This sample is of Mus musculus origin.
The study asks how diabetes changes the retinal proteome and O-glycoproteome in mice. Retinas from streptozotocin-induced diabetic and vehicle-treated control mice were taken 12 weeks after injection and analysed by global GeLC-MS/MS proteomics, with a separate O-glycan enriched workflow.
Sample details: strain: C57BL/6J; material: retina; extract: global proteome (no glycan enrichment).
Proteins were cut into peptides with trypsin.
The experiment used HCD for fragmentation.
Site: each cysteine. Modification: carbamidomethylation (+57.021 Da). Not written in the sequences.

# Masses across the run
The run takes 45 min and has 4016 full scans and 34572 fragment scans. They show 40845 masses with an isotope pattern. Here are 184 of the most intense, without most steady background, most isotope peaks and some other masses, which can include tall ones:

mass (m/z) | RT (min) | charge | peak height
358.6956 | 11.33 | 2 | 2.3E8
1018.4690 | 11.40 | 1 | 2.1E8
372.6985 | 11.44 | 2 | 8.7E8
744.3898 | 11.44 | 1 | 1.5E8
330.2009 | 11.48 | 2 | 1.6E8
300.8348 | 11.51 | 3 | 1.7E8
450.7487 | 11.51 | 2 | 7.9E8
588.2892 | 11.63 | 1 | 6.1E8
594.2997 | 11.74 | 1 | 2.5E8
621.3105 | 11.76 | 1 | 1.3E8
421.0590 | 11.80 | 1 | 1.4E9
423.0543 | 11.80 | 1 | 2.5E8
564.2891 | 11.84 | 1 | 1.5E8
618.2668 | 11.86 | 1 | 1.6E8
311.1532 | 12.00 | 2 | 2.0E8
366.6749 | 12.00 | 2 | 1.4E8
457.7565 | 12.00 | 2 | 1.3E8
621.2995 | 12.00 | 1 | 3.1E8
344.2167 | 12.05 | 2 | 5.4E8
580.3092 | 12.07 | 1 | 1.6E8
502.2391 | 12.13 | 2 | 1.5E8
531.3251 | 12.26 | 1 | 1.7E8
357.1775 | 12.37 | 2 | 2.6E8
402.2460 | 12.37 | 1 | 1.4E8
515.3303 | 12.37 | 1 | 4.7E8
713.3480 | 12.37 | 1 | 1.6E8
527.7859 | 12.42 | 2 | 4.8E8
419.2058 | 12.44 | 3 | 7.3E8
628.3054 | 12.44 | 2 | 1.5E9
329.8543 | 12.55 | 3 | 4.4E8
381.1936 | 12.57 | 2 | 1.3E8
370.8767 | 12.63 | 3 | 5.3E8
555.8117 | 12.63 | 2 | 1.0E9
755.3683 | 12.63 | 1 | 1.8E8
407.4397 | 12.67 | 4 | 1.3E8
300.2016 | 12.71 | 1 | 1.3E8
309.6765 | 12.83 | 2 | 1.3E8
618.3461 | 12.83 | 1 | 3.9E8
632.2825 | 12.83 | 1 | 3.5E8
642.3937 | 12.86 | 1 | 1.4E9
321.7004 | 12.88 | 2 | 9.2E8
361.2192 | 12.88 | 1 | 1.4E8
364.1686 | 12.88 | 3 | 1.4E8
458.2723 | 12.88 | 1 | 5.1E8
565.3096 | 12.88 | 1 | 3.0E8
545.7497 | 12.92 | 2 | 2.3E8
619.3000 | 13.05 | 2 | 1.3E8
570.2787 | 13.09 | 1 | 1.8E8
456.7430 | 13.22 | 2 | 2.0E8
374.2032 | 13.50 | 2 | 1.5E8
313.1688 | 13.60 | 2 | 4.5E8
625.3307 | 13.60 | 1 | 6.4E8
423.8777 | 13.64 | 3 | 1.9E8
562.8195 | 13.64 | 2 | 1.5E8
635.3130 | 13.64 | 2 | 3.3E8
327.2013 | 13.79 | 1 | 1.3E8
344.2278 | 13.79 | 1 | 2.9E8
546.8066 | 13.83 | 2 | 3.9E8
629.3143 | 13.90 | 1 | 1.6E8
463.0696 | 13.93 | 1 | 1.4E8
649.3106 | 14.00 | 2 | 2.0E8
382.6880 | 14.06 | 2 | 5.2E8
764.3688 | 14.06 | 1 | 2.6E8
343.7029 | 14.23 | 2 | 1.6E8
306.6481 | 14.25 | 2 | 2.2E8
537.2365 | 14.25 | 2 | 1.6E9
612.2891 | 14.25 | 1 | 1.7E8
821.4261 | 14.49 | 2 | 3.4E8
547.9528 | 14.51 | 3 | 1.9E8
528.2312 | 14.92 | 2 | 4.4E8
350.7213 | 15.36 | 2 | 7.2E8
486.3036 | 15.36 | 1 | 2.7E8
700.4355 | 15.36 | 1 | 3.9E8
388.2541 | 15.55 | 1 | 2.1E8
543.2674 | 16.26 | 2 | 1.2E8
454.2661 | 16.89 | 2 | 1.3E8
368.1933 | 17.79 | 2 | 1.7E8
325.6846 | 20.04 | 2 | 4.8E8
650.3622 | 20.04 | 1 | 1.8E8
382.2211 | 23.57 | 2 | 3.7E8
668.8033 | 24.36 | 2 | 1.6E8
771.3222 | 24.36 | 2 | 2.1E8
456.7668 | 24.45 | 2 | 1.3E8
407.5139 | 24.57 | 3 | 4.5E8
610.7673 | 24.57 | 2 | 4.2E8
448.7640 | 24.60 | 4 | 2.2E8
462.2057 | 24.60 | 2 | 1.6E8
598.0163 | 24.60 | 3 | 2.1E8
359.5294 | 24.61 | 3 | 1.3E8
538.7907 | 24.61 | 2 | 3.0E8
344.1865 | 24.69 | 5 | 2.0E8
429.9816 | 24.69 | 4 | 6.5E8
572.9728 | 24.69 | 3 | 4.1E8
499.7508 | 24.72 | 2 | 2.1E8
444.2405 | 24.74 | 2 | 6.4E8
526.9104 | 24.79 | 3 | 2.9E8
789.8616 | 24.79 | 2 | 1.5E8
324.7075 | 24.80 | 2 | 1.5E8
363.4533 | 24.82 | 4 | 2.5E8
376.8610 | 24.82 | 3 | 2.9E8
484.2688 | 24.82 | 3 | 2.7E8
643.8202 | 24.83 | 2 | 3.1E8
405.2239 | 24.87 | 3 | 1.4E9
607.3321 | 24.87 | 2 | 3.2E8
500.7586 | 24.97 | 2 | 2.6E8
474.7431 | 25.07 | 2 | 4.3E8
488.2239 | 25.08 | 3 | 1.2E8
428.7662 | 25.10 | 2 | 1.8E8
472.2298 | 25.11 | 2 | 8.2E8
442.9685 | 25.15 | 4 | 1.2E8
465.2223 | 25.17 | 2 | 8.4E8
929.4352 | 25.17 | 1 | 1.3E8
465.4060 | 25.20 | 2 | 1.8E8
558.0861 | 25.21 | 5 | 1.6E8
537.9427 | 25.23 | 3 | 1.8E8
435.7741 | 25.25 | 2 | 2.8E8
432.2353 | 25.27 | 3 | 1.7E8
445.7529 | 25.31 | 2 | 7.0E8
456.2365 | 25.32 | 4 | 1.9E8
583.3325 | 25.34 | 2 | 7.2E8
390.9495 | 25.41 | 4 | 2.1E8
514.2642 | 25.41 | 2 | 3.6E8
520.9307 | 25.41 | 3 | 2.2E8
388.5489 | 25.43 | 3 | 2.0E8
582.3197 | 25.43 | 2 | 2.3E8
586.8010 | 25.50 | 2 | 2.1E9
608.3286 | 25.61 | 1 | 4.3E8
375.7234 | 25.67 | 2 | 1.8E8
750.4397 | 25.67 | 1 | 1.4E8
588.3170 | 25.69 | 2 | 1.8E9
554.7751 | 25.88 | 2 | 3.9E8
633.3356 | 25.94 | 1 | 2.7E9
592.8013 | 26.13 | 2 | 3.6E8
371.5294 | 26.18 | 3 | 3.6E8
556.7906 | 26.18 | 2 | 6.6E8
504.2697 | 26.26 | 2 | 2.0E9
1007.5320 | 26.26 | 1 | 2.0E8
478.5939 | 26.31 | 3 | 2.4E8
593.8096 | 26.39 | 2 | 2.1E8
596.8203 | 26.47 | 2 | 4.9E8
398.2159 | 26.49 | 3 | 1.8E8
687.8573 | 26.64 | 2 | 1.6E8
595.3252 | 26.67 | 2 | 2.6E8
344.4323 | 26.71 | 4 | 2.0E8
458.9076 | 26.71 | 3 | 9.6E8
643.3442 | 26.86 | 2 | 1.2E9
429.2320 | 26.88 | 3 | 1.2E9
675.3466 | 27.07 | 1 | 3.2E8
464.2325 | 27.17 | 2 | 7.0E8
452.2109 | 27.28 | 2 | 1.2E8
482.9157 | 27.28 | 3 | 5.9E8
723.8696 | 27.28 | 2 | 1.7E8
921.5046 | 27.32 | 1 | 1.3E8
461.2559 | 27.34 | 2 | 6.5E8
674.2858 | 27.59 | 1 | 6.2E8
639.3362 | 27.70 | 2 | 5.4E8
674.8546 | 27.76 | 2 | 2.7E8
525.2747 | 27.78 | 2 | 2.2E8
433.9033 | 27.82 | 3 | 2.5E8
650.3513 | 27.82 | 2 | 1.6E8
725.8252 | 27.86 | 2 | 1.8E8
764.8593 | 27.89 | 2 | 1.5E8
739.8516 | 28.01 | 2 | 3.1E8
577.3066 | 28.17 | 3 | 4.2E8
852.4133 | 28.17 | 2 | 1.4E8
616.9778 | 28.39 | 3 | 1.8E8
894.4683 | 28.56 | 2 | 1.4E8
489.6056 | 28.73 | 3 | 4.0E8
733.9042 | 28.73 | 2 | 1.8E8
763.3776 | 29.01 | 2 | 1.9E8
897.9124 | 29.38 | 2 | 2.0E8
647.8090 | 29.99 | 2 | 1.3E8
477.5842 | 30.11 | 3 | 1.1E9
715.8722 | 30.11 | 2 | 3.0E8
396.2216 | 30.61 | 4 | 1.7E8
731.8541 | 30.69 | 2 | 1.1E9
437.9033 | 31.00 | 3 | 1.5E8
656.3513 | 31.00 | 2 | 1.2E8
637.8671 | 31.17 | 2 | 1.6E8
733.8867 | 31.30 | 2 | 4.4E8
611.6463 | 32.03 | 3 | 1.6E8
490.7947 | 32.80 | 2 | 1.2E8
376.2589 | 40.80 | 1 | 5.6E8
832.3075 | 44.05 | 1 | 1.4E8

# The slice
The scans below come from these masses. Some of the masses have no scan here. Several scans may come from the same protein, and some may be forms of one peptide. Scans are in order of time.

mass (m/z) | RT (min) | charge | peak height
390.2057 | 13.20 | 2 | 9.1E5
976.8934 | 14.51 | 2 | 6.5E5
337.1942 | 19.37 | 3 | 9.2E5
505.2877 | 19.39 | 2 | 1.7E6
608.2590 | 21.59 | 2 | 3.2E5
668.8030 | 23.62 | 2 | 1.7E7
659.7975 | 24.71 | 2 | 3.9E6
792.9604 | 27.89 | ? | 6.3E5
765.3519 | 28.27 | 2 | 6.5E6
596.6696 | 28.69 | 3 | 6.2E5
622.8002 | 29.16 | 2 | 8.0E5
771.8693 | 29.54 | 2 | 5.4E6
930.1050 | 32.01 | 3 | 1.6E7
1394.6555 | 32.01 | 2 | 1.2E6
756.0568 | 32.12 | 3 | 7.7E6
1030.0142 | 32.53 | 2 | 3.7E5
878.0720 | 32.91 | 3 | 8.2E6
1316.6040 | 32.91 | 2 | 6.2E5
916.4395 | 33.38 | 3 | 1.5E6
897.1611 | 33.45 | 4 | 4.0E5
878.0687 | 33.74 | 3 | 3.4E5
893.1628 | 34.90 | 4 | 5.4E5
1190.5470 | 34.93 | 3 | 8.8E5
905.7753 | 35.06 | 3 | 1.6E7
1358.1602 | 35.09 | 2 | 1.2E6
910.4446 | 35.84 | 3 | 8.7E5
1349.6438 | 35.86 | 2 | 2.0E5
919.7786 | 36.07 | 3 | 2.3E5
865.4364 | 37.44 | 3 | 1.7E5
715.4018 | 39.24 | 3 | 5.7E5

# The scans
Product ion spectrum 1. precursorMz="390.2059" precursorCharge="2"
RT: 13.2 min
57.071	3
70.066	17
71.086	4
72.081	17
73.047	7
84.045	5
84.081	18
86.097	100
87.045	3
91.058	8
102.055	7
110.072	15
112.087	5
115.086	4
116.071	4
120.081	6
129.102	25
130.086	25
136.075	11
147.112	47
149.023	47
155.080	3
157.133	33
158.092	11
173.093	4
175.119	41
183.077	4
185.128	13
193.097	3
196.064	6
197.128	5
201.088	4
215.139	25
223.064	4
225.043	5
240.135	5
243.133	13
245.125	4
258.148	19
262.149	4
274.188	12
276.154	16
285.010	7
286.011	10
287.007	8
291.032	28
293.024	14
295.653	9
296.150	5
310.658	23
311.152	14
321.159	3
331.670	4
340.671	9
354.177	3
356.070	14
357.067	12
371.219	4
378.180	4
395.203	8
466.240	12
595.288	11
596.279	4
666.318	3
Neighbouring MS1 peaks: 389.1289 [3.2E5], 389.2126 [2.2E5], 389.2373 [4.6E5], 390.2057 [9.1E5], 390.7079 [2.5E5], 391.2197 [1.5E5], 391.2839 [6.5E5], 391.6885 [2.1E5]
Leading candidate: LAEAGYR (confidence 80%)
Protein: Putative protein-lysine deacylase ABHD14B (Abhd14b, Q8VCR7), if the peptide is right
Fragment matches:
  84.05 Imm-E-H2O
  86.10 Imm-L/I
  102.06 Imm-E
  112.09 Imm-R-NH3
  136.08 Imm-Y
  157.13 a2+
  158.09 y1-NH3+
  175.12 y1+
  185.13 b2+
  321.16 y2-NH3+
  378.18 y3-NH3+
  395.20 y3+
  466.24 y4+
  595.29 y5+
  666.32 y6+

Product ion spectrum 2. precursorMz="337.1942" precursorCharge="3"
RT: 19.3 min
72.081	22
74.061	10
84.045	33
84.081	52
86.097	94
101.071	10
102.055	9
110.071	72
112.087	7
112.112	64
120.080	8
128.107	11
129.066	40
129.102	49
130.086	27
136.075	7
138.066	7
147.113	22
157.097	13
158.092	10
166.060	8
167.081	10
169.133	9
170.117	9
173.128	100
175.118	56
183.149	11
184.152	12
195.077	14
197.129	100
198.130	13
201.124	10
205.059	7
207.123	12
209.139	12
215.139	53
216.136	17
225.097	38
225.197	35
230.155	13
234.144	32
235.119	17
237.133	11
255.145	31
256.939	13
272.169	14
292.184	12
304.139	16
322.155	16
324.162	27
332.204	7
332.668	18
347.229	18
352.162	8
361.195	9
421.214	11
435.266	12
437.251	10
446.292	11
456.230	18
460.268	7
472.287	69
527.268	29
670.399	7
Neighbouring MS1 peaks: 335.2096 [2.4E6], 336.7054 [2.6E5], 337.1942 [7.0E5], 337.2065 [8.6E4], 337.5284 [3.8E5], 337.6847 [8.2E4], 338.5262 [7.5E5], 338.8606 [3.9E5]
Leading candidate: EIPSHVLSK (confidence 99%)
Protein: Elongin-C (Eloc, P83940)
Fragment matches:
  72.08 Imm-V
  74.06 y1++
  84.05 Imm-E-H2O
  84.08 Imm-K-NH3
  86.10 Imm-L/I
  102.06 a1+
  110.07 Imm-H
  129.10 y1-H2O+
  130.09 y1-NH3+
  147.11 y1+
  215.14 a2+
  216.14 y2-H2O+
  234.14 y2+
  292.18 y5++
  347.23 y3+
  437.25 int(SHVL)
  446.29 y4+
  670.40 y6+

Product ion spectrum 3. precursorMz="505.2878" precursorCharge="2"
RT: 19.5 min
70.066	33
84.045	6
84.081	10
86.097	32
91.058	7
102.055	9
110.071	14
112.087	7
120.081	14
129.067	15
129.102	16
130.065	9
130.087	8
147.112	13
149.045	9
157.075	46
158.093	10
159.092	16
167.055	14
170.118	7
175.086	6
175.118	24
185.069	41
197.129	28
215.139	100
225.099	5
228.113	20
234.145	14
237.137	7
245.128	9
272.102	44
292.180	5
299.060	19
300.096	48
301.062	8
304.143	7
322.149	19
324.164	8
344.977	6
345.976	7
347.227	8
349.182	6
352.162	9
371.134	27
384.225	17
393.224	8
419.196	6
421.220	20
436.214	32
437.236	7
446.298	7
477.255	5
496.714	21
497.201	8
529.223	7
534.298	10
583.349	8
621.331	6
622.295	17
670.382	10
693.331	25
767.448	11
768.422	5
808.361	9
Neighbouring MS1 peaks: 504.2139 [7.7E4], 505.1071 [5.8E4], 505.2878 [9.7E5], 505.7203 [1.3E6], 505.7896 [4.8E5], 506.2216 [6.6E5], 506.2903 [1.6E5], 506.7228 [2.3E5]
Same neutral mass as scan 2, in a different charge state and at about the same time. Shared peaks include that scan's y1+, y2+, y3+, y4+ and y5++.
Leading candidate: EIPSHVLSK (confidence 99%)
Protein: Elongin-C (Eloc, P83940)
Fragment matches:
  70.07 Imm-P
  84.05 Imm-E-H2O
  84.08 Imm-K-NH3
  86.10 Imm-L/I
  102.06 a1+
  110.07 Imm-H
  129.10 y1-H2O+
  130.09 y1-NH3+
  147.11 y1+
  215.14 a2+
  234.15 y2+
  292.18 y5++
  322.15 int(PSH)
  324.16 int(SHV)
  347.23 y3+
  384.23 y7++
  421.22 int(PSHV)
  446.30 y4+
  534.30 int(PSHVL)
  583.35 y5+
  621.33 int(PSHVLS)
  670.38 y6+
  767.45 y7+

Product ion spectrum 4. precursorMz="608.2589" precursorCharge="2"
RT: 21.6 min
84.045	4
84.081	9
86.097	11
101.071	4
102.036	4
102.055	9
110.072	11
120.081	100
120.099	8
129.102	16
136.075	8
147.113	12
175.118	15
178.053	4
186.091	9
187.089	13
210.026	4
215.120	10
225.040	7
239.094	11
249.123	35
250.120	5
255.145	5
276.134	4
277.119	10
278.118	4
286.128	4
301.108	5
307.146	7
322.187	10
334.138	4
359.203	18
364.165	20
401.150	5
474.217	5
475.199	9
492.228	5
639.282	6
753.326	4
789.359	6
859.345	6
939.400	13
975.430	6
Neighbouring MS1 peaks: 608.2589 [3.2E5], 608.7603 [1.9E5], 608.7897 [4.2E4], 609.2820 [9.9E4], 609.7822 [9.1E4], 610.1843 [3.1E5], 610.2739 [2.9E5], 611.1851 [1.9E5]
Leading candidate: FEGENFQGCK (confidence 99%)
Protein: Beta-crystallin A2 (Cryba2, Q9JJV1)
Fragment matches:
  84.05 Imm-E-H2O
  84.08 Imm-K-NH3
  101.07 Imm-Q
  102.06 Imm-E
  120.08 Imm-F
  129.10 y1-H2O+
  147.11 y1+
  249.12 a2+
  276.13 int(FQ)
  277.12 b2+
  307.15 y2+
  334.14 b3+
  364.17 y3+
  474.22 y4-H2O+
  475.20 y4-NH3+
  492.23 y4+
  639.28 y5+
  753.33 y6+
  939.40 y8+

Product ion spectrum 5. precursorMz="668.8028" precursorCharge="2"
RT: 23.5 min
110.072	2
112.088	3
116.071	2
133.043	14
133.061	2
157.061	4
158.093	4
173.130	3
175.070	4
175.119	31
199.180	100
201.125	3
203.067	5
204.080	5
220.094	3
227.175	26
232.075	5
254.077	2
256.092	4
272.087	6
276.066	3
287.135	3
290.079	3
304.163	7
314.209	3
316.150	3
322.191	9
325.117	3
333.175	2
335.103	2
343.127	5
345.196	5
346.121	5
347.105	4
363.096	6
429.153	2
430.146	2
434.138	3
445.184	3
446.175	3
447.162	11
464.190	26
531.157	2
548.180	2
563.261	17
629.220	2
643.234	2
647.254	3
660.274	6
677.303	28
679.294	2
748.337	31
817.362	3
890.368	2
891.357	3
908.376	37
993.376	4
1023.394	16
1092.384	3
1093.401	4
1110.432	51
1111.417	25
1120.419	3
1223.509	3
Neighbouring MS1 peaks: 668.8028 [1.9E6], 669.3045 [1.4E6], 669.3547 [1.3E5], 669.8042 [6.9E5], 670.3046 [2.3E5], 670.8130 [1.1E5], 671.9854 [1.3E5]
Leading candidate: LLSDCANVCER (confidence 99%)
Protein: Beta-crystallin A2 (Cryba2, Q9JJV1)
Fragment matches:
  112.09 Imm-R-NH3
  133.04 Imm-C(cam)
  158.09 y1-NH3+
  173.13 int(LS-CO)
  175.07 int(SD-CO)
  175.12 y1+
  199.18 a2+
  201.13 int(LS)
  203.07 int(SD)
  204.08 int(CA-CO)
  227.18 b2+
  232.08 int(CA)
  276.07 int(DC)
  287.14 y2-NH3+
  290.08 int(CE)
  304.16 y2+
  314.21 b3+
  316.15 int(LSD)
  346.12 int(CAN)
  363.10 int(SDC)
  445.18 int(CANV)
  446.18 y3-H2O+
  447.16 y3-NH3+
  464.19 y3+
  563.26 y4+
  660.27 y5-NH3+
  677.30 y5+
  748.34 y6+
  890.37 y7-H2O+
  891.36 y7-NH3+
  908.38 y7+
  1023.39 y8+
  1093.40 y9-NH3+
  1110.43 y9+
  1223.51 y10+

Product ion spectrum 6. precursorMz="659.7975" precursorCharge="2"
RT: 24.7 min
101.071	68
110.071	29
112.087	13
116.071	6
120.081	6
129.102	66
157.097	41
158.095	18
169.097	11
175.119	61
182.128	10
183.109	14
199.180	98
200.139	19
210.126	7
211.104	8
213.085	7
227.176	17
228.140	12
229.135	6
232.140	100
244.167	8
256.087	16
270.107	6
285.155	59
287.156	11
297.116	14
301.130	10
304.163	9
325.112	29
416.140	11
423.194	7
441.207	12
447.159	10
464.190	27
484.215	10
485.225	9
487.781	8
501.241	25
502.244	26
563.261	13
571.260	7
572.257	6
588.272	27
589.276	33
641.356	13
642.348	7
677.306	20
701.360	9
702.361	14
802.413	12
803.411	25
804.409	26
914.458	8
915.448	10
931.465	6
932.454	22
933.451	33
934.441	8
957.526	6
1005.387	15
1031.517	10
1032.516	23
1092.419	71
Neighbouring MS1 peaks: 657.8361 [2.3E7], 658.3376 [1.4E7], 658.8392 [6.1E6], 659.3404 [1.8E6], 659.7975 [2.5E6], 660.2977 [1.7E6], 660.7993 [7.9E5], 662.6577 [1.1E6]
Against scan 5, this peptide measures about 18.01 Da lighter. The peaks in common include that scan's b2+, y1+, y2+, y3+, y4+ and y5+. Moved by the same mass: that scan's y8+ to 1005.39, y9+ to 1092.42.
Leading candidate: LLSD[Dehydrated]CANVCER (confidence 85%)
Protein: Beta-crystallin A2 (Cryba2, Q9JJV1)
Fragment matches:
  112.09 Imm-R-NH3
  158.10 y1-NH3+
  175.12 y1+
  199.18 a2+
  227.18 b2+
  285.16 int(ANV)
  304.16 y2+
  447.16 y3-NH3+
  464.19 y3+
  563.26 y4+
  571.26 b5+
  677.31 y5+
  1005.39 y8+
  1092.42 y9+

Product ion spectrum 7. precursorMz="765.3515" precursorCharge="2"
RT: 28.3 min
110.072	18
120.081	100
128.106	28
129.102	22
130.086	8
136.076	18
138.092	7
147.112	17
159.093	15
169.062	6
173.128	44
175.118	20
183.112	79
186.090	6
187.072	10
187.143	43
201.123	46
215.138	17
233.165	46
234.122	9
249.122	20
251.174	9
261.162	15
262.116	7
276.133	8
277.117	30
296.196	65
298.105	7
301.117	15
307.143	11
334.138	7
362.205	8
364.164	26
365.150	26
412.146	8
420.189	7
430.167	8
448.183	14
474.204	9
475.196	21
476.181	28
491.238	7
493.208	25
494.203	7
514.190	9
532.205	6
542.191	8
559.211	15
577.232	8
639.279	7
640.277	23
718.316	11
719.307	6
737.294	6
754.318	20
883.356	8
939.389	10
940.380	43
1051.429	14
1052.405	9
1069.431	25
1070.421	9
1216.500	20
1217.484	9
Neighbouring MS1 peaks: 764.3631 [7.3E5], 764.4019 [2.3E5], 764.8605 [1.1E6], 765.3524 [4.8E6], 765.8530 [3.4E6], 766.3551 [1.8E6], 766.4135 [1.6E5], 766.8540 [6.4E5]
Relative to scan 4, this peptide measures about 314.19 Da heavier. Recurring here: that scan's y1+, y2+ and y3+.
Leading candidate: VTLFEGENFQ[Deamidated]GCK (confidence 90%)
Protein: Beta-crystallin A2 (Cryba2, Q9JJV1)
Fragment matches:
  120.08 Imm-F
  129.10 y1-H2O+
  130.09 y1-NH3+
  147.11 y1+
  169.06 int(EG-H2O)
  173.13 a2+
  183.11 b2-H2O+
  187.07 int(EG)
  187.14 int(TL-CO)
  201.12 b2+
  215.14 int(TL)
  233.17 int(LF-CO)
  234.12 int(NF-CO)
  249.12 int(FE-CO)
  261.16 int(LF)
  262.12 int(NF)
  277.12 int(FE)
  296.20 b3-H2O+
  301.12 int(GEN)
  307.14 y2+
  334.14 int(FEG)
  362.21 int(TLF)
  364.16 y3+
  448.18 int(GENF)
  475.20 y4-H2O+
  476.18 y4-NH3+
  493.21 y4+
  640.28 y5+
  737.29 y6-NH3+
  754.32 y6+
  883.36 y7+
  940.38 y8+
  1052.41 y9-NH3+
  1069.43 y9+
  1216.50 y10+

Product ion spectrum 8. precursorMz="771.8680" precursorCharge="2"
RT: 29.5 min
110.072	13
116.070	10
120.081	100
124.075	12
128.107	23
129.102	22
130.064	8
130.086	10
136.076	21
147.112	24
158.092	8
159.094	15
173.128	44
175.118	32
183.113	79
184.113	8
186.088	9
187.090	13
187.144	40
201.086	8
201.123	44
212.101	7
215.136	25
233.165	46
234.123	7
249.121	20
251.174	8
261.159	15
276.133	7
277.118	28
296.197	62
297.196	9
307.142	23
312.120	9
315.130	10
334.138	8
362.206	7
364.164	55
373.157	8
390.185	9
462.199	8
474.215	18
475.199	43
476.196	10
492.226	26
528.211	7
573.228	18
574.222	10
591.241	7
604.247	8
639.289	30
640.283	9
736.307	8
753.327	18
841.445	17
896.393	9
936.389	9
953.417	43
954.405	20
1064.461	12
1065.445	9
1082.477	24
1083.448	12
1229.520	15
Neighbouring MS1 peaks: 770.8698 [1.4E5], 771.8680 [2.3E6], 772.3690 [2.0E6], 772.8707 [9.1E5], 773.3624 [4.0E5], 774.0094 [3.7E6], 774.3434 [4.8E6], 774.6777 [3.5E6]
Relative to scan 7, this peptide measures about 13.03 Da heavier. Shared peaks include that scan's b2+, y1+, y2+ and y3+. Shifted by that mass: scan 7's y7+ to 896.39, y8+ to 953.42, y10+ to 1229.52.
Leading candidate: VTLFEGE[Methyl]NFQGCK (confidence 90%)
Protein: Beta-crystallin A2 (Cryba2, Q9JJV1)
Fragment matches:
  120.08 Imm-F
  129.10 y1-H2O+
  130.09 y1-NH3+
  147.11 y1+
  158.09 int(QG-CO)
  173.13 a2+
  183.11 b2-H2O+
  186.09 int(QG)
  187.14 int(TL-CO)
  201.09 int(GE[Methyl])
  201.12 b2+
  215.14 int(TL)
  233.17 int(LF-CO)
  249.12 int(FE-CO)
  261.16 int(LF)
  276.13 int(FQ)
  277.12 int(FE)
  296.20 b3-H2O+
  307.14 y2+
  315.13 int(GE[Methyl]N)
  334.14 int(FEG)
  362.21 int(TLF)
  364.16 y3+
  462.20 int(GE[Methyl]NF)
  474.22 y4-H2O+
  475.20 y4-NH3+
  492.23 y4+
  639.29 y5+
  736.31 y6-NH3+
  753.33 y6+
  896.39 y7+
  936.39 y8-NH3+
  953.42 y8+
  1064.46 y9-H2O+
  1065.45 y9-NH3+
  1229.52 y10+

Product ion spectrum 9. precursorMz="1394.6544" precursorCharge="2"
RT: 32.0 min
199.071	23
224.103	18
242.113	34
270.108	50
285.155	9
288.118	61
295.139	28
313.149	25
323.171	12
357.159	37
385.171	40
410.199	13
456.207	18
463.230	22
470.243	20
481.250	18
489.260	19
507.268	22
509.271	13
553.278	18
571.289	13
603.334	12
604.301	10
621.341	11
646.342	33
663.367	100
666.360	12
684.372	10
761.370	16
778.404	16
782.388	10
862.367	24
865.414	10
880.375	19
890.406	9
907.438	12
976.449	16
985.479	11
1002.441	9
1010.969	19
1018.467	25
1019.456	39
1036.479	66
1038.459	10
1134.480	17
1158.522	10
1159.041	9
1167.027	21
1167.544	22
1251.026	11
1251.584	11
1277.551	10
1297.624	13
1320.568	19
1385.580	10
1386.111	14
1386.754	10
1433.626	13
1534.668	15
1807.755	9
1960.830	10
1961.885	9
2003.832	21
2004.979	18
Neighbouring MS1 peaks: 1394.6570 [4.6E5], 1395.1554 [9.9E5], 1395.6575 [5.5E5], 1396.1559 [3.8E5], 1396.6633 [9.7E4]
Leading candidate: [Acetyl]-SSAPAPGSAPVCLTLWDEEDFQGRR (confidence 90%)
Protein: Beta-crystallin A2 (Cryba2, Q9JJV1)
Fragment matches:
  199.07 b2-H2O+
  224.10 int(PGS-H2O)
  242.11 int(PGS)
  270.11 b3-H2O+
  288.12 b3+
  313.15 int(APGS)
  323.17 int(PAPG)
  357.16 int(PVC)
  385.17 b4+
  410.20 int(PAPGS)
  456.21 b5+
  470.24 int(PVCL)
  489.26 int(FQGR)
  509.27 int(PGSAPV)
  571.29 int(PVCLT)
  646.34 y5-NH3+
  663.37 y5+
  684.37 int(PVCLTL)
  761.37 y6-NH3+
  890.41 y7-NH3+
  907.44 y7+
  1018.47 y8-H2O+
  1019.46 y8-NH3+
  1036.48 y8+
  1134.48 y9-NH3+
  1320.57 y10-NH3+

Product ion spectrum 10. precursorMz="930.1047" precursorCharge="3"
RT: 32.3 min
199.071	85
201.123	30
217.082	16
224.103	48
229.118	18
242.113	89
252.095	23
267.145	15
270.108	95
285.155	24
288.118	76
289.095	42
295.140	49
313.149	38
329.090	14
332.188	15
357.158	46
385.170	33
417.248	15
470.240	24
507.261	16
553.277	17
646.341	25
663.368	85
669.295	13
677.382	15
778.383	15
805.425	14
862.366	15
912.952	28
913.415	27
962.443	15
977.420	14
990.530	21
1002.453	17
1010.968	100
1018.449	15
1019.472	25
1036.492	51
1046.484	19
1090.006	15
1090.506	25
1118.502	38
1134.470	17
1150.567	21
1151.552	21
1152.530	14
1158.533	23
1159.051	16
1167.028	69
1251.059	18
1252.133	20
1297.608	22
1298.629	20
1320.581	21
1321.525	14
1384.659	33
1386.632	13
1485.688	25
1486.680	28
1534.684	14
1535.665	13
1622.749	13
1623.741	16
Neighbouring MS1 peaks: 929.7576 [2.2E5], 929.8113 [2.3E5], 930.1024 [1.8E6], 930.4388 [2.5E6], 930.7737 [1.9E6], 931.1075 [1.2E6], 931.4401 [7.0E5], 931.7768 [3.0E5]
The same neutral mass as scan 9, in a different charge state and at about the same time. The peaks in common include that scan's b3+, b4+, y5+ and y8+.
Leading candidate: [Acetyl]-SSAPAPGSAPVCLTLWDEEDFQGRR (confidence 90%)
Protein: Beta-crystallin A2 (Cryba2, Q9JJV1)
Fragment matches:
  199.07 b2-H2O+
  217.08 b2+
  224.10 int(PGS-H2O)
  242.11 int(PGS)
  270.11 b3-H2O+
  288.12 b3+
  313.15 int(APGS)
  332.19 y5++
  357.16 int(PVC)
  385.17 b4+
  470.24 int(PVCL)
  646.34 y5-NH3+
  663.37 y5+
  669.30 y10++
  778.38 y6+
  962.44 y15++
  1002.45 y16-NH3++
  1010.97 y16++
  1019.47 y8-NH3+
  1036.49 y8+
  1046.48 y17++
  1090.01 y18++
  1090.51 y18++ 13C
  1134.47 y9-NH3+
  1158.53 y20-NH3++
  1320.58 y10-NH3+
  1534.68 y12-NH3+

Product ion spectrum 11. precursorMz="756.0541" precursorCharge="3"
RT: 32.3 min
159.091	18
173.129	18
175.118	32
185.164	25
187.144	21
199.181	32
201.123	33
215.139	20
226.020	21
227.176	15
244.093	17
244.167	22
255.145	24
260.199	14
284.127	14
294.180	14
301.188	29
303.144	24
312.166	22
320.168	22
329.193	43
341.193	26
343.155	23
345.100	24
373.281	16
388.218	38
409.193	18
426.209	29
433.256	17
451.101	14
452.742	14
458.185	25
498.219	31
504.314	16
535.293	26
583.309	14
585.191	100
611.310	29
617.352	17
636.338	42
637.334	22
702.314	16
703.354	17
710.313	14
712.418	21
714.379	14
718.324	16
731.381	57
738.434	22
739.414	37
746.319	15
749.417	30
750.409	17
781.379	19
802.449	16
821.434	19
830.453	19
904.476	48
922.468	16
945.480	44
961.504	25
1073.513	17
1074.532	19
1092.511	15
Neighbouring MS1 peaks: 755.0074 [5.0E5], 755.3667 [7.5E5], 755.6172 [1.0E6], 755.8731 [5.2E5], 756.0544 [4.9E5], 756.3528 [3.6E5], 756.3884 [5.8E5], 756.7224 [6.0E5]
Leading candidate: none found
Seems to contain ions of: YRLPSNVDQSALSCSLSADGM[Oxidation]LTFSGPK (4+), giving y2+ 244.17, y3+ 301.19, y4+ 388.22, b3+ 433.26, y6+ 636.34, b6+ 731.38, y7+ 749.42, b7+ 830.45, b8+ 945.48

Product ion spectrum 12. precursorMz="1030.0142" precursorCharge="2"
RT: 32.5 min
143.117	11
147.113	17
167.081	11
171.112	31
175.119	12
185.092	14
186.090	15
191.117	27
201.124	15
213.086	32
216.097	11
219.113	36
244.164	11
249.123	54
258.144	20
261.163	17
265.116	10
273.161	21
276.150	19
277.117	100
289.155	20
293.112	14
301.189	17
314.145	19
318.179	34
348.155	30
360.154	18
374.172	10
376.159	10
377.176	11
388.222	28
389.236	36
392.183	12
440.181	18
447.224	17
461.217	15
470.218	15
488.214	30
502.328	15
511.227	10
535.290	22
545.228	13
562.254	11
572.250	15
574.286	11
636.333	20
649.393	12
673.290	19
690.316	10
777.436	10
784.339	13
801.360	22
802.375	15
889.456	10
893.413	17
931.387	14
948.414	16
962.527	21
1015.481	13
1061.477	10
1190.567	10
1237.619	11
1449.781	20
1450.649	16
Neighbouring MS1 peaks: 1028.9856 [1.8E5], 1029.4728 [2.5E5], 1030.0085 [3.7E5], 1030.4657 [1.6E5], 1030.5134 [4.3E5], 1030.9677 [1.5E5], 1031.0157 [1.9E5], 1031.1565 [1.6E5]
Leading candidate: VAFEYPDFQGQQFILEK (confidence 99%)
Protein: Beta-crystallin A2 (Cryba2, Q9JJV1)
Fragment matches:
  143.12 a2+
  147.11 y1+
  171.11 b2+
  258.14 y2-H2O+
  276.15 y2+
  314.15 int(QGQ)
  318.18 b3+
  348.16 int(AFE)
  360.15 int(PDF)
  389.24 y3+
  440.18 int(FEY)
  447.22 b4+
  488.21 int(PDFQ)
  502.33 y4+
  649.39 y5+
  673.29 int(PDFQGQ)
  777.44 y6+
  962.53 y8+

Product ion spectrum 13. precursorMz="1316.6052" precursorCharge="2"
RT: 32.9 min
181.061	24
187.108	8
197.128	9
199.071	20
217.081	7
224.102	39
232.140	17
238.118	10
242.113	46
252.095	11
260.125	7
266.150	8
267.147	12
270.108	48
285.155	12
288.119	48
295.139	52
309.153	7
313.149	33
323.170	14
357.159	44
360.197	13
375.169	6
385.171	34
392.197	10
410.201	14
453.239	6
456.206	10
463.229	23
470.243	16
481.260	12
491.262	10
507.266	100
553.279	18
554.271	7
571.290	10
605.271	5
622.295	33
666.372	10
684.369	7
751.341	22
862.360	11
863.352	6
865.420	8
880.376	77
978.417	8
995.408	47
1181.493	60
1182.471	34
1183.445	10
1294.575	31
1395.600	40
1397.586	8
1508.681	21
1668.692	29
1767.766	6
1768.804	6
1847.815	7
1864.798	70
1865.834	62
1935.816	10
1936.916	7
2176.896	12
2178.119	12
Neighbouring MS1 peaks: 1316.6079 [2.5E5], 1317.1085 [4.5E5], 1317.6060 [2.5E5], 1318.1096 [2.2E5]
Compared with scan 10, this peptide measures about 156.10 Da lighter. Recurring here: scan 10's b2+, b3+ and b4+. Shifted by that mass: scan 10's y5+ to 507.27 (y4+ here), y6+ to 622.30 (y5+ here), y8+ to 880.38 (y7+ here).
Leading candidate: [Acetyl]-SSAPAPGSAPVCLTLWDEEDFQGR (confidence 99%)
Protein: Beta-crystallin A2 (Cryba2, Q9JJV1)
Fragment matches:
  197.13 int(PV)
  199.07 b2-H2O+
  217.08 b2+
  224.10 int(PGS-H2O)
  232.14 y2+
  242.11 int(PGS)
  260.13 a3+
  266.15 int(PAP)
  270.11 b3-H2O+
  288.12 b3+
  313.15 int(APGS)
  323.17 int(PAPG)
  357.16 int(PVC)
  360.20 y3+
  375.17 int(CLT)
  385.17 b4+
  410.20 int(PAPGS)
  456.21 b5+
  470.24 int(PVCL)
  507.27 y4+
  571.29 int(PVCLT)
  605.27 y5-NH3+
  622.30 y5+
  684.37 int(PVCLTL)
  751.34 y6+
  862.36 y7-H2O+
  863.35 y7-NH3+
  865.42 b10+
  880.38 y7+
  995.41 y8+
  1181.49 y9+
  1294.58 y10+
  1395.60 y11+
  1508.68 y12+
  1767.77 y14+
  1847.82 y15-NH3+

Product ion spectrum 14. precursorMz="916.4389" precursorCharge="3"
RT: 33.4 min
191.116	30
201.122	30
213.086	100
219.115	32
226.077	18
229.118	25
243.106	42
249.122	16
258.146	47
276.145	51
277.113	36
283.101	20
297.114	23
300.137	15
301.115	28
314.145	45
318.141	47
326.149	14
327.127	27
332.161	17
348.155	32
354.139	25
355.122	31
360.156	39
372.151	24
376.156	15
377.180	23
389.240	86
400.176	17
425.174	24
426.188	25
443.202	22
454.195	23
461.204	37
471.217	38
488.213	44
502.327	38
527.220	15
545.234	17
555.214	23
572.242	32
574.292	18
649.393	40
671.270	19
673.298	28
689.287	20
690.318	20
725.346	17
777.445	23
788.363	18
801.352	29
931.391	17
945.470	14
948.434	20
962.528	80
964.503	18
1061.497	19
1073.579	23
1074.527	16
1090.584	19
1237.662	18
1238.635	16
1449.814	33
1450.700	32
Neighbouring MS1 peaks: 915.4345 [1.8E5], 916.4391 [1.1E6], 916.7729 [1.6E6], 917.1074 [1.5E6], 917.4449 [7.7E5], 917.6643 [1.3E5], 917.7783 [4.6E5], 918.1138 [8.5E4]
Compared with scan 12, the neutral mass is about 688.28 Da heavier. Shared peaks include scan 12's y3+, y4+, y5+, y6+ and y8+.
Leading candidate: VENGAW[Dioxidation]VAFEYPDFQGQQFILEK (confidence 90%)
Protein: Beta-crystallin A2 (Cryba2, Q9JJV1)
Fragment matches:
  201.12 a2+
  229.12 b2+
  258.15 y2-H2O+
  283.10 int(ENG-H2O)
  301.12 int(ENG)
  314.15 int(QGQ)
  348.16 int(AFE)
  360.16 int(PDF)
  372.15 int(ENGA)
  389.24 y3+
  400.18 b4+
  454.20 b5-NH3+
  471.22 b5+
  488.21 int(PDFQ)
  502.33 y4+
  545.23 int(PDFQG)
  649.39 y5+
  671.27 b6-H2O+
  673.30 int(PDFQGQ)
  689.29 b6+
  777.45 y6+
  788.36 b7+
  962.53 y8+
  1073.58 y9-NH3+
  1090.58 y9+
  1237.66 y10+

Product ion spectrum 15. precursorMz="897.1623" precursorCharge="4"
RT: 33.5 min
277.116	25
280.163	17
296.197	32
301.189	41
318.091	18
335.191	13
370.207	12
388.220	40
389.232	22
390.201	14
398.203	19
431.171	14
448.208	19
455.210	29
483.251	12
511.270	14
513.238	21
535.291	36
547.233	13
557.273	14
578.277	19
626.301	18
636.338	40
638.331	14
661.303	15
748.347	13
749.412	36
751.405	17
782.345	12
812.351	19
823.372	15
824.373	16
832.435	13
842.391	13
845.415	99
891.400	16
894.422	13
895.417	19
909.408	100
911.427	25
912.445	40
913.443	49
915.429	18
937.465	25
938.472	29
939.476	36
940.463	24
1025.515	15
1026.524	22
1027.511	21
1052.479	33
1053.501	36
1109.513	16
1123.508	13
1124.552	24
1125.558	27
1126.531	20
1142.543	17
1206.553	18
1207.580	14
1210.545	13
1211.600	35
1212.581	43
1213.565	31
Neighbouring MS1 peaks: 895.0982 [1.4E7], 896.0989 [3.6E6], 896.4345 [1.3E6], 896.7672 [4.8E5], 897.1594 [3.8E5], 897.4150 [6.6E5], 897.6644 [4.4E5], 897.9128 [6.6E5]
Leading candidate: VTLFEGENFQGCKFELSDDYPSLPSM[Oxidation]GWTSK (confidence 60%)
Protein: Beta-crystallin A2 (Cryba2, Q9JJV1), if the peptide is right
Fragment matches:
  296.20 b3-H2O+
  335.19 y3+
  455.21 y8++
  812.35 y7+
  845.42 y8-CH4SO+
  891.40 y8-H2O+
  909.41 y8+
  1109.51 y10+
  1206.55 y11+

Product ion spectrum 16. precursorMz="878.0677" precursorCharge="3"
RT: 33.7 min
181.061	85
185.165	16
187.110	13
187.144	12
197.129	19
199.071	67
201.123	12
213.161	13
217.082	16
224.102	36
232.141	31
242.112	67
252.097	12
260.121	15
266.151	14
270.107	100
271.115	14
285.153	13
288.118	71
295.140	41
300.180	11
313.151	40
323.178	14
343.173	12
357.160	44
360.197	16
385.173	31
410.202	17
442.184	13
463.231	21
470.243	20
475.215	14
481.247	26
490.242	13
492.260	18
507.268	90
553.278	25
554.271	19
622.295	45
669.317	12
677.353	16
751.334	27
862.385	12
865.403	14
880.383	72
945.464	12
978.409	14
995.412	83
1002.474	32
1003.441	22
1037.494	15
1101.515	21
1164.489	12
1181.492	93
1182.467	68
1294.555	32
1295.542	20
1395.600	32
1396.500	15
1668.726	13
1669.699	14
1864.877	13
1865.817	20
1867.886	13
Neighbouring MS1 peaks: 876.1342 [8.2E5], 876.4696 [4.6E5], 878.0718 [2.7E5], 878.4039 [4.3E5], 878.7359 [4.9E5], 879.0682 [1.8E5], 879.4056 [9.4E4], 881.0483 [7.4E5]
The same neutral mass as scan 13, at another charge. Recurring here: scan 13's y4+, y5+, y6+, y7+, y8+, y9+, y10+ and y11+.
Leading candidate: [Acetyl]-SSAPAPGSAPVCLTLWDEEDFQGR (confidence 99%)
Protein: Beta-crystallin A2 (Cryba2, Q9JJV1)
Fragment matches:
  197.13 int(PV)
  199.07 b2-H2O+
  217.08 b2+
  224.10 int(PGS-H2O)
  232.14 y2+
  242.11 int(PGS)
  260.12 a3+
  266.15 int(PAP)
  270.11 b3-H2O+
  288.12 b3+
  313.15 int(APGS)
  343.17 y3-NH3+
  357.16 int(PVC)
  360.20 y3+
  385.17 b4+
  410.20 int(PAPGS)
  470.24 int(PVCL)
  490.24 y4-NH3+
  507.27 y4+
  622.30 y5+
  751.33 y6+
  862.39 y7-H2O+
  865.40 b10+
  880.38 y7+
  995.41 y8+
  1003.44 y17-NH3++
  1181.49 y9+
  1294.56 y10+
  1395.60 y11+
  1668.73 y13+
  1864.88 y15+

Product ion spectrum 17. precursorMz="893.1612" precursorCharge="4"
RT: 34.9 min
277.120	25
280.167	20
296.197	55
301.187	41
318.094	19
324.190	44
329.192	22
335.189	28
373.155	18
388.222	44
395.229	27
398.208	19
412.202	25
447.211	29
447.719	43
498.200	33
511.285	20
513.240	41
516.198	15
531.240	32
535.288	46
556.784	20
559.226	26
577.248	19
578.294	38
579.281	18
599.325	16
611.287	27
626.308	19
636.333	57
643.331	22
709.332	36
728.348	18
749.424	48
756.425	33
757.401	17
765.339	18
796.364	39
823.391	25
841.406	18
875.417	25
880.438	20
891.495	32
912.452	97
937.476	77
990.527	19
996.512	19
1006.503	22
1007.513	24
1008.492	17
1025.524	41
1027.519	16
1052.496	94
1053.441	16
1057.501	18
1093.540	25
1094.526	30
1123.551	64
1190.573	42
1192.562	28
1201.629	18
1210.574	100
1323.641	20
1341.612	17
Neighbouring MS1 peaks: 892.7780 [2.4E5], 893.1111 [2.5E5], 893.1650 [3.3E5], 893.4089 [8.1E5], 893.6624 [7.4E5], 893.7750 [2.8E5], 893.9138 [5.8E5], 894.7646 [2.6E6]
Leading candidate: VTLFEGENFQGCKFELSDDYPSLPSMGWTSK (confidence 90%)
Protein: Beta-crystallin A2 (Cryba2, Q9JJV1)
Fragment matches:
  296.20 b3-H2O+
  335.19 y3+
  447.21 y8++
  578.29 y5+
  709.33 y6+
  796.36 y7+
  875.42 y8-H2O+
  1006.50 y9+
  1007.51 y9+ 13C
  1093.54 y10+
  1094.53 y19++
  1190.57 y11+

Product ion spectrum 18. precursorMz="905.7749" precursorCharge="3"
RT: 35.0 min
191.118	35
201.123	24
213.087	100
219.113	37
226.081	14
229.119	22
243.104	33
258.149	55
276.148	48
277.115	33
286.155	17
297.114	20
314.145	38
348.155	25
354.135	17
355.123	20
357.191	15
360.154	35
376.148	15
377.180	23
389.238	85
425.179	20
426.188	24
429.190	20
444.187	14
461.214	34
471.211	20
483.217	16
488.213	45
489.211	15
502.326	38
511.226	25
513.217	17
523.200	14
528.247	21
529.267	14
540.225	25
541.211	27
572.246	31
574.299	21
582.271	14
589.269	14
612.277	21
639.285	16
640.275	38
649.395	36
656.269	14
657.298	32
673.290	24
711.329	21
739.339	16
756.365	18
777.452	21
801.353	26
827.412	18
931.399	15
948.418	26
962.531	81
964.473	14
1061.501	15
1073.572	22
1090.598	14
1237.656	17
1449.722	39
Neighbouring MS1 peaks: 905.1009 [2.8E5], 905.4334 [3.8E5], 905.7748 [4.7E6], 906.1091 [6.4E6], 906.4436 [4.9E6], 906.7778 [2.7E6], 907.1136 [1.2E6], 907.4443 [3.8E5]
Compared with scan 14, the neutral mass is about 31.99 Da lighter. Shared peaks include that scan's b5+, y3+, y4+, y5+, y6+, y8+, y9+ and y10+. Shifted by that mass: scan 14's b6+ to 657.30, b7+ to 756.37.
Leading candidate: VENGAWVAFEYPDFQGQQFILEK (confidence 99%)
Protein: Beta-crystallin A2 (Cryba2, Q9JJV1)
Fragment matches:
  201.12 a2+
  229.12 b2+
  258.15 y2-H2O+
  314.15 int(QGQ)
  348.16 int(AFE)
  357.19 int(AWV)
  360.15 int(PDF)
  376.15 int(YPD)
  389.24 y3+
  429.19 int(NGAW)
  461.21 int(FQGQ)
  471.21 b5+
  488.21 int(PDFQ)
  502.33 y4+
  639.29 b6-H2O+
  640.28 b6-NH3+
  649.40 y5+
  657.30 b6+
  673.29 int(PDFQGQ)
  739.34 b7-NH3+
  756.37 b7+
  777.45 y6+
  827.41 b8+
  962.53 y8+
  1073.57 y9-NH3+
  1090.60 y9+
  1237.66 y10+
  1449.72 y12+

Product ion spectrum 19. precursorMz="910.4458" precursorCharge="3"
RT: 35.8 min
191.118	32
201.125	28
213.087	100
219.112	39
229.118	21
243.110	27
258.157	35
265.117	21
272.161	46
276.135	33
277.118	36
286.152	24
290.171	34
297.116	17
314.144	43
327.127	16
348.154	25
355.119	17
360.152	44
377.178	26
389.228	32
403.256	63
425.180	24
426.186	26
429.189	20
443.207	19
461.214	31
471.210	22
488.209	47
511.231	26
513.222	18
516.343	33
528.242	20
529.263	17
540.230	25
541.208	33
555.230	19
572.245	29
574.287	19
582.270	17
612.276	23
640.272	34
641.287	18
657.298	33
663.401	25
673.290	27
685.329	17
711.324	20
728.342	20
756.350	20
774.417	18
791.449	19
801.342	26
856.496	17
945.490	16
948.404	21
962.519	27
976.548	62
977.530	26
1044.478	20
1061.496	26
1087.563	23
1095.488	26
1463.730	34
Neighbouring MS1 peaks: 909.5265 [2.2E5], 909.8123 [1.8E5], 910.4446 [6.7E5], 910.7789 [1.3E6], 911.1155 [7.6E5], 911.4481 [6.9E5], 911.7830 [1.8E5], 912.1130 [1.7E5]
Leading candidate: VENGAWVAFEYPDFQGQQFILE[Methyl]K (confidence 40%)
Protein: Beta-crystallin A2 (Cryba2, Q9JJV1), if the peptide is right
Fragment matches:
  201.13 a2+
  229.12 b2+
  243.11 int(NGA)
  272.16 y2-H2O+
  290.17 y2+
  314.14 int(QGQ)
  348.15 int(AFE)
  360.15 int(PDF)
  403.26 y3+
  429.19 int(NGAW)
  461.21 int(FQGQ)
  471.21 b5+
  488.21 int(PDFQ)
  516.34 y4+
  640.27 b6-NH3+
  657.30 b6+
  663.40 y5+
  673.29 int(PDFQGQ)
  976.55 y8+
  1087.56 y9-NH3+
  1463.73 y12+

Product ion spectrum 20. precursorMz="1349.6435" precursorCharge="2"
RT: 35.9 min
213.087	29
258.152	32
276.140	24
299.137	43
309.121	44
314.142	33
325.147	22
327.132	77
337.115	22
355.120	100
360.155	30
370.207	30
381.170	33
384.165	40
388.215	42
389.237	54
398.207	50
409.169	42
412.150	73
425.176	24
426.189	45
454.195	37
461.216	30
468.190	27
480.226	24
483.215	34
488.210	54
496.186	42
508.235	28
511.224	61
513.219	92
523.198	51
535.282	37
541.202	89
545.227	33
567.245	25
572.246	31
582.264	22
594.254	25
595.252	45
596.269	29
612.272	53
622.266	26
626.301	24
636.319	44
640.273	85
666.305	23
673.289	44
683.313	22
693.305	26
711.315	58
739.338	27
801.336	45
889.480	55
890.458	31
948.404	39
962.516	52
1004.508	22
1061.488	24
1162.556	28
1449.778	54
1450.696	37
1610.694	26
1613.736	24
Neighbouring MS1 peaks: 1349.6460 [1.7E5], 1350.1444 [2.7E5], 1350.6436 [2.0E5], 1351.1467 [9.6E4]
Leading candidate: VEN[Ammonia-loss]GAWVAFEYPDFQGQQFILEK (confidence 35%)
Protein: Beta-crystallin A2 (Cryba2, Q9JJV1), if the peptide is right
Fragment matches:
  389.24 y3+
  454.20 b5+
  612.27 a6+
  622.27 b6-H2O+
  640.27 b6+
  739.34 b7+
  962.52 y8+

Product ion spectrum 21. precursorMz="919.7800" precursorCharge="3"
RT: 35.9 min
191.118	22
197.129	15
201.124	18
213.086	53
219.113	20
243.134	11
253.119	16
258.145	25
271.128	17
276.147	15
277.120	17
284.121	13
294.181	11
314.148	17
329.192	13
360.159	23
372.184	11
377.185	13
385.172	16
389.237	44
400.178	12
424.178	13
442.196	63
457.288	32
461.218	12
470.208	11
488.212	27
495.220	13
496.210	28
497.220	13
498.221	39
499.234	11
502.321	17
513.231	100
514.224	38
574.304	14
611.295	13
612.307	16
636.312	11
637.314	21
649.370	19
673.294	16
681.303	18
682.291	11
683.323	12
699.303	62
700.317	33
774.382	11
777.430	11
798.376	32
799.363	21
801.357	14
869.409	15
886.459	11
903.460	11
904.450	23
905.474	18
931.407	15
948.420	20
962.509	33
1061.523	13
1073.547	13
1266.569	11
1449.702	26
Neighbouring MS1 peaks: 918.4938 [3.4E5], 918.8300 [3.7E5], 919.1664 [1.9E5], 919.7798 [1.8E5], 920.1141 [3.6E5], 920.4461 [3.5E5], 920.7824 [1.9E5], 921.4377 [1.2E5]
Leading candidate: [Acetyl]-VENGAWVAFEYPDFQGQQFILEK (confidence 40%)
Protein: Beta-crystallin A2 (Cryba2, Q9JJV1), if the peptide is right
Fragment matches:
  243.13 a2+
  253.12 b2-H2O+
  258.15 y2-H2O+
  271.13 b2+
  385.17 b3+
  389.24 y3+
  424.18 b4-H2O+
  442.20 b4+
  488.21 int(PDFQ)
  495.22 b5-H2O+
  496.21 b5-NH3+
  502.32 y4+
  513.23 b5+
  673.29 int(PDFQGQ)
  681.30 b6-H2O+
  682.29 b6-NH3+
  699.30 b6+
  798.38 b7+
  869.41 b8+
  1073.55 y9-NH3+

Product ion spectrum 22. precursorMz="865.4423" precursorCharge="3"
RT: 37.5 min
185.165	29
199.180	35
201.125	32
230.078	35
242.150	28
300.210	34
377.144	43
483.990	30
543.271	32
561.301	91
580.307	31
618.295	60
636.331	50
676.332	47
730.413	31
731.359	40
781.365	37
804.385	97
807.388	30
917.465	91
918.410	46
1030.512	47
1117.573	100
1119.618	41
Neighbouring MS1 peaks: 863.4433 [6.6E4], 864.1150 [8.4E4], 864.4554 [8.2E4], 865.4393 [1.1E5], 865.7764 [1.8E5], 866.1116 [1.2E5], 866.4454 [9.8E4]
Leading candidate: NDFQLIGIQDGYLSLLQDSGE[Methyl]VR (confidence 35%)
Protein: Eukaryotic translation initiation factor 5A-1 (Eif5a, P63242), if the peptide is right
Fragment matches:
  201.13 int(LS)
  230.08 b2+
  242.15 int(QL)
  377.14 b3+
  561.30 y5+
  618.30 b5+
  676.33 y6+
  731.36 b6+
  804.39 y7+
  917.47 y8+
  1117.57 y10+

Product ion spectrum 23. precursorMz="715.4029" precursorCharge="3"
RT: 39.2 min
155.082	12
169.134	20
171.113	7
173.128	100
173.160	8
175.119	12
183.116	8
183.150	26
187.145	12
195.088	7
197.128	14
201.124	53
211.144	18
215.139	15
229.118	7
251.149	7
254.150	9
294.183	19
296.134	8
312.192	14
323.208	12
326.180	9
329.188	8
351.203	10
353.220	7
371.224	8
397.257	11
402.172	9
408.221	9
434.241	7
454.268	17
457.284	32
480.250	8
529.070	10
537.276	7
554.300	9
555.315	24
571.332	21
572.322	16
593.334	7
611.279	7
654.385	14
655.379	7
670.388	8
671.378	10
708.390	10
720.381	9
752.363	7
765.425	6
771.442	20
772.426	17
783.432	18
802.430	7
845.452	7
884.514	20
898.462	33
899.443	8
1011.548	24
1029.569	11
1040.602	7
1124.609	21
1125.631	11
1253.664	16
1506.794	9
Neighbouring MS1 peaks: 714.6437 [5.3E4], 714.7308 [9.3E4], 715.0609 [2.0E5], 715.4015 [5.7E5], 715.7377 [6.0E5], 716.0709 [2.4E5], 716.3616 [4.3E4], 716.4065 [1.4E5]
Leading candidate: TVLGIGPGPVELIDEVTGHLK (confidence 99%)
Protein: Peptidyl-tRNA hydrolase 2, mitochondrial (Ptrh2, Q8R2Y8)
Fragment matches:
  173.13 a2+
  183.12 b2-H2O+
  201.12 b2+
  254.15 int(GPV)
  296.13 int(TGH)
  351.20 int(PGPV)
  353.22 b4-H2O+
  371.22 b4+
  397.26 y3+
  454.27 y4+
  554.30 y10-NH3++
  555.32 y5+
  654.39 y6+
  765.43 y7-H2O+
  783.43 y7+
  802.43 y15++
  898.46 y8+
  1011.55 y9+
  1124.61 y10+
  1253.66 y11+
  1506.79 y14+

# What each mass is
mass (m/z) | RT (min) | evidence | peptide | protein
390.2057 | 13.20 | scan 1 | LAEAGYR (uncertain) | Abhd14b, if the peptide is right
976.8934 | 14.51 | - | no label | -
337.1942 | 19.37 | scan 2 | EIPSHVLSK | Eloc
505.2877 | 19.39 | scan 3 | EIPSHVLSK | Eloc
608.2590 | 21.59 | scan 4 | FEGENFQGCK | Cryba2
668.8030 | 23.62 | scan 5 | LLSDCANVCER | Cryba2
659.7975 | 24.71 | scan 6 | LLSD[Dehydrated]CANVCER | Cryba2
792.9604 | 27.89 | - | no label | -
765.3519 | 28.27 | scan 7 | VTLFEGENFQ[Deamidated]GCK | Cryba2
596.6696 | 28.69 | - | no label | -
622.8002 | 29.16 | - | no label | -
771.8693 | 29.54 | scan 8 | VTLFEGE[Methyl]NFQGCK | Cryba2
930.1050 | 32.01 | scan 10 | [Acetyl]-SSAPAPGSAPVCLTLWDEEDFQGRR | Cryba2
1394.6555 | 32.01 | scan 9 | [Acetyl]-SSAPAPGSAPVCLTLWDEEDFQGRR | Cryba2
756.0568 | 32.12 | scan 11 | no label | -
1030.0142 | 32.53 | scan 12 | VAFEYPDFQGQQFILEK | Cryba2
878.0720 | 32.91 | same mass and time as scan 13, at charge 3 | [Acetyl]-SSAPAPGSAPVCLTLWDEEDFQGR | Cryba2
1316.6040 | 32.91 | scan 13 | [Acetyl]-SSAPAPGSAPVCLTLWDEEDFQGR | Cryba2
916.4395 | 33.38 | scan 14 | VENGAW[Dioxidation]VAFEYPDFQGQQFILEK | Cryba2
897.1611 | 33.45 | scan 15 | VTLFEGENFQGCKFELSDDYPSLPSM[Oxidation]GWTSK (uncertain) | Cryba2, if the peptide is right
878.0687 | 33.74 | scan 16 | [Acetyl]-SSAPAPGSAPVCLTLWDEEDFQGR | Cryba2
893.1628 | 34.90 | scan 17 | VTLFEGENFQGCKFELSDDYPSLPSMGWTSK | Cryba2
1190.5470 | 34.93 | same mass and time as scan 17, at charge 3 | VTLFEGENFQGCKFELSDDYPSLPSMGWTSK | Cryba2
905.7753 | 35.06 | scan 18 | VENGAWVAFEYPDFQGQQFILEK | Cryba2
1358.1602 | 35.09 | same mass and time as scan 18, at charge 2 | VENGAWVAFEYPDFQGQQFILEK | Cryba2
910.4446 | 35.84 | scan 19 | VENGAWVAFEYPDFQGQQFILE[Methyl]K (only a guess) | Cryba2, if the peptide is right
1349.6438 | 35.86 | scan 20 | VEN[Ammonia-loss]GAWVAFEYPDFQGQQFILEK (only a guess) | Cryba2, if the peptide is right
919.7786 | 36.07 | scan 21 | [Acetyl]-VENGAWVAFEYPDFQGQQFILEK (only a guess) | Cryba2, if the peptide is right
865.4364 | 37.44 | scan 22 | NDFQLIGIQDGYLSLLQDSGE[Methyl]VR (only a guess) | Eif5a, if the peptide is right
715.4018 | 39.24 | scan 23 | TVLGIGPGPVELIDEVTGHLK | Ptrh2

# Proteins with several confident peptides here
- Scans 4, 5, 6, 7, 8, 9, 10, 12, 13, 14, 16, 17 and 18: 8 peptides of Beta-crystallin A2 (Cryba2, Q9JJV1). These scans cover residues 2-26, 29-39, 50-72 and 108-138 of its 197 residues. Scans 15, 19, 20 and 21 may belong here too.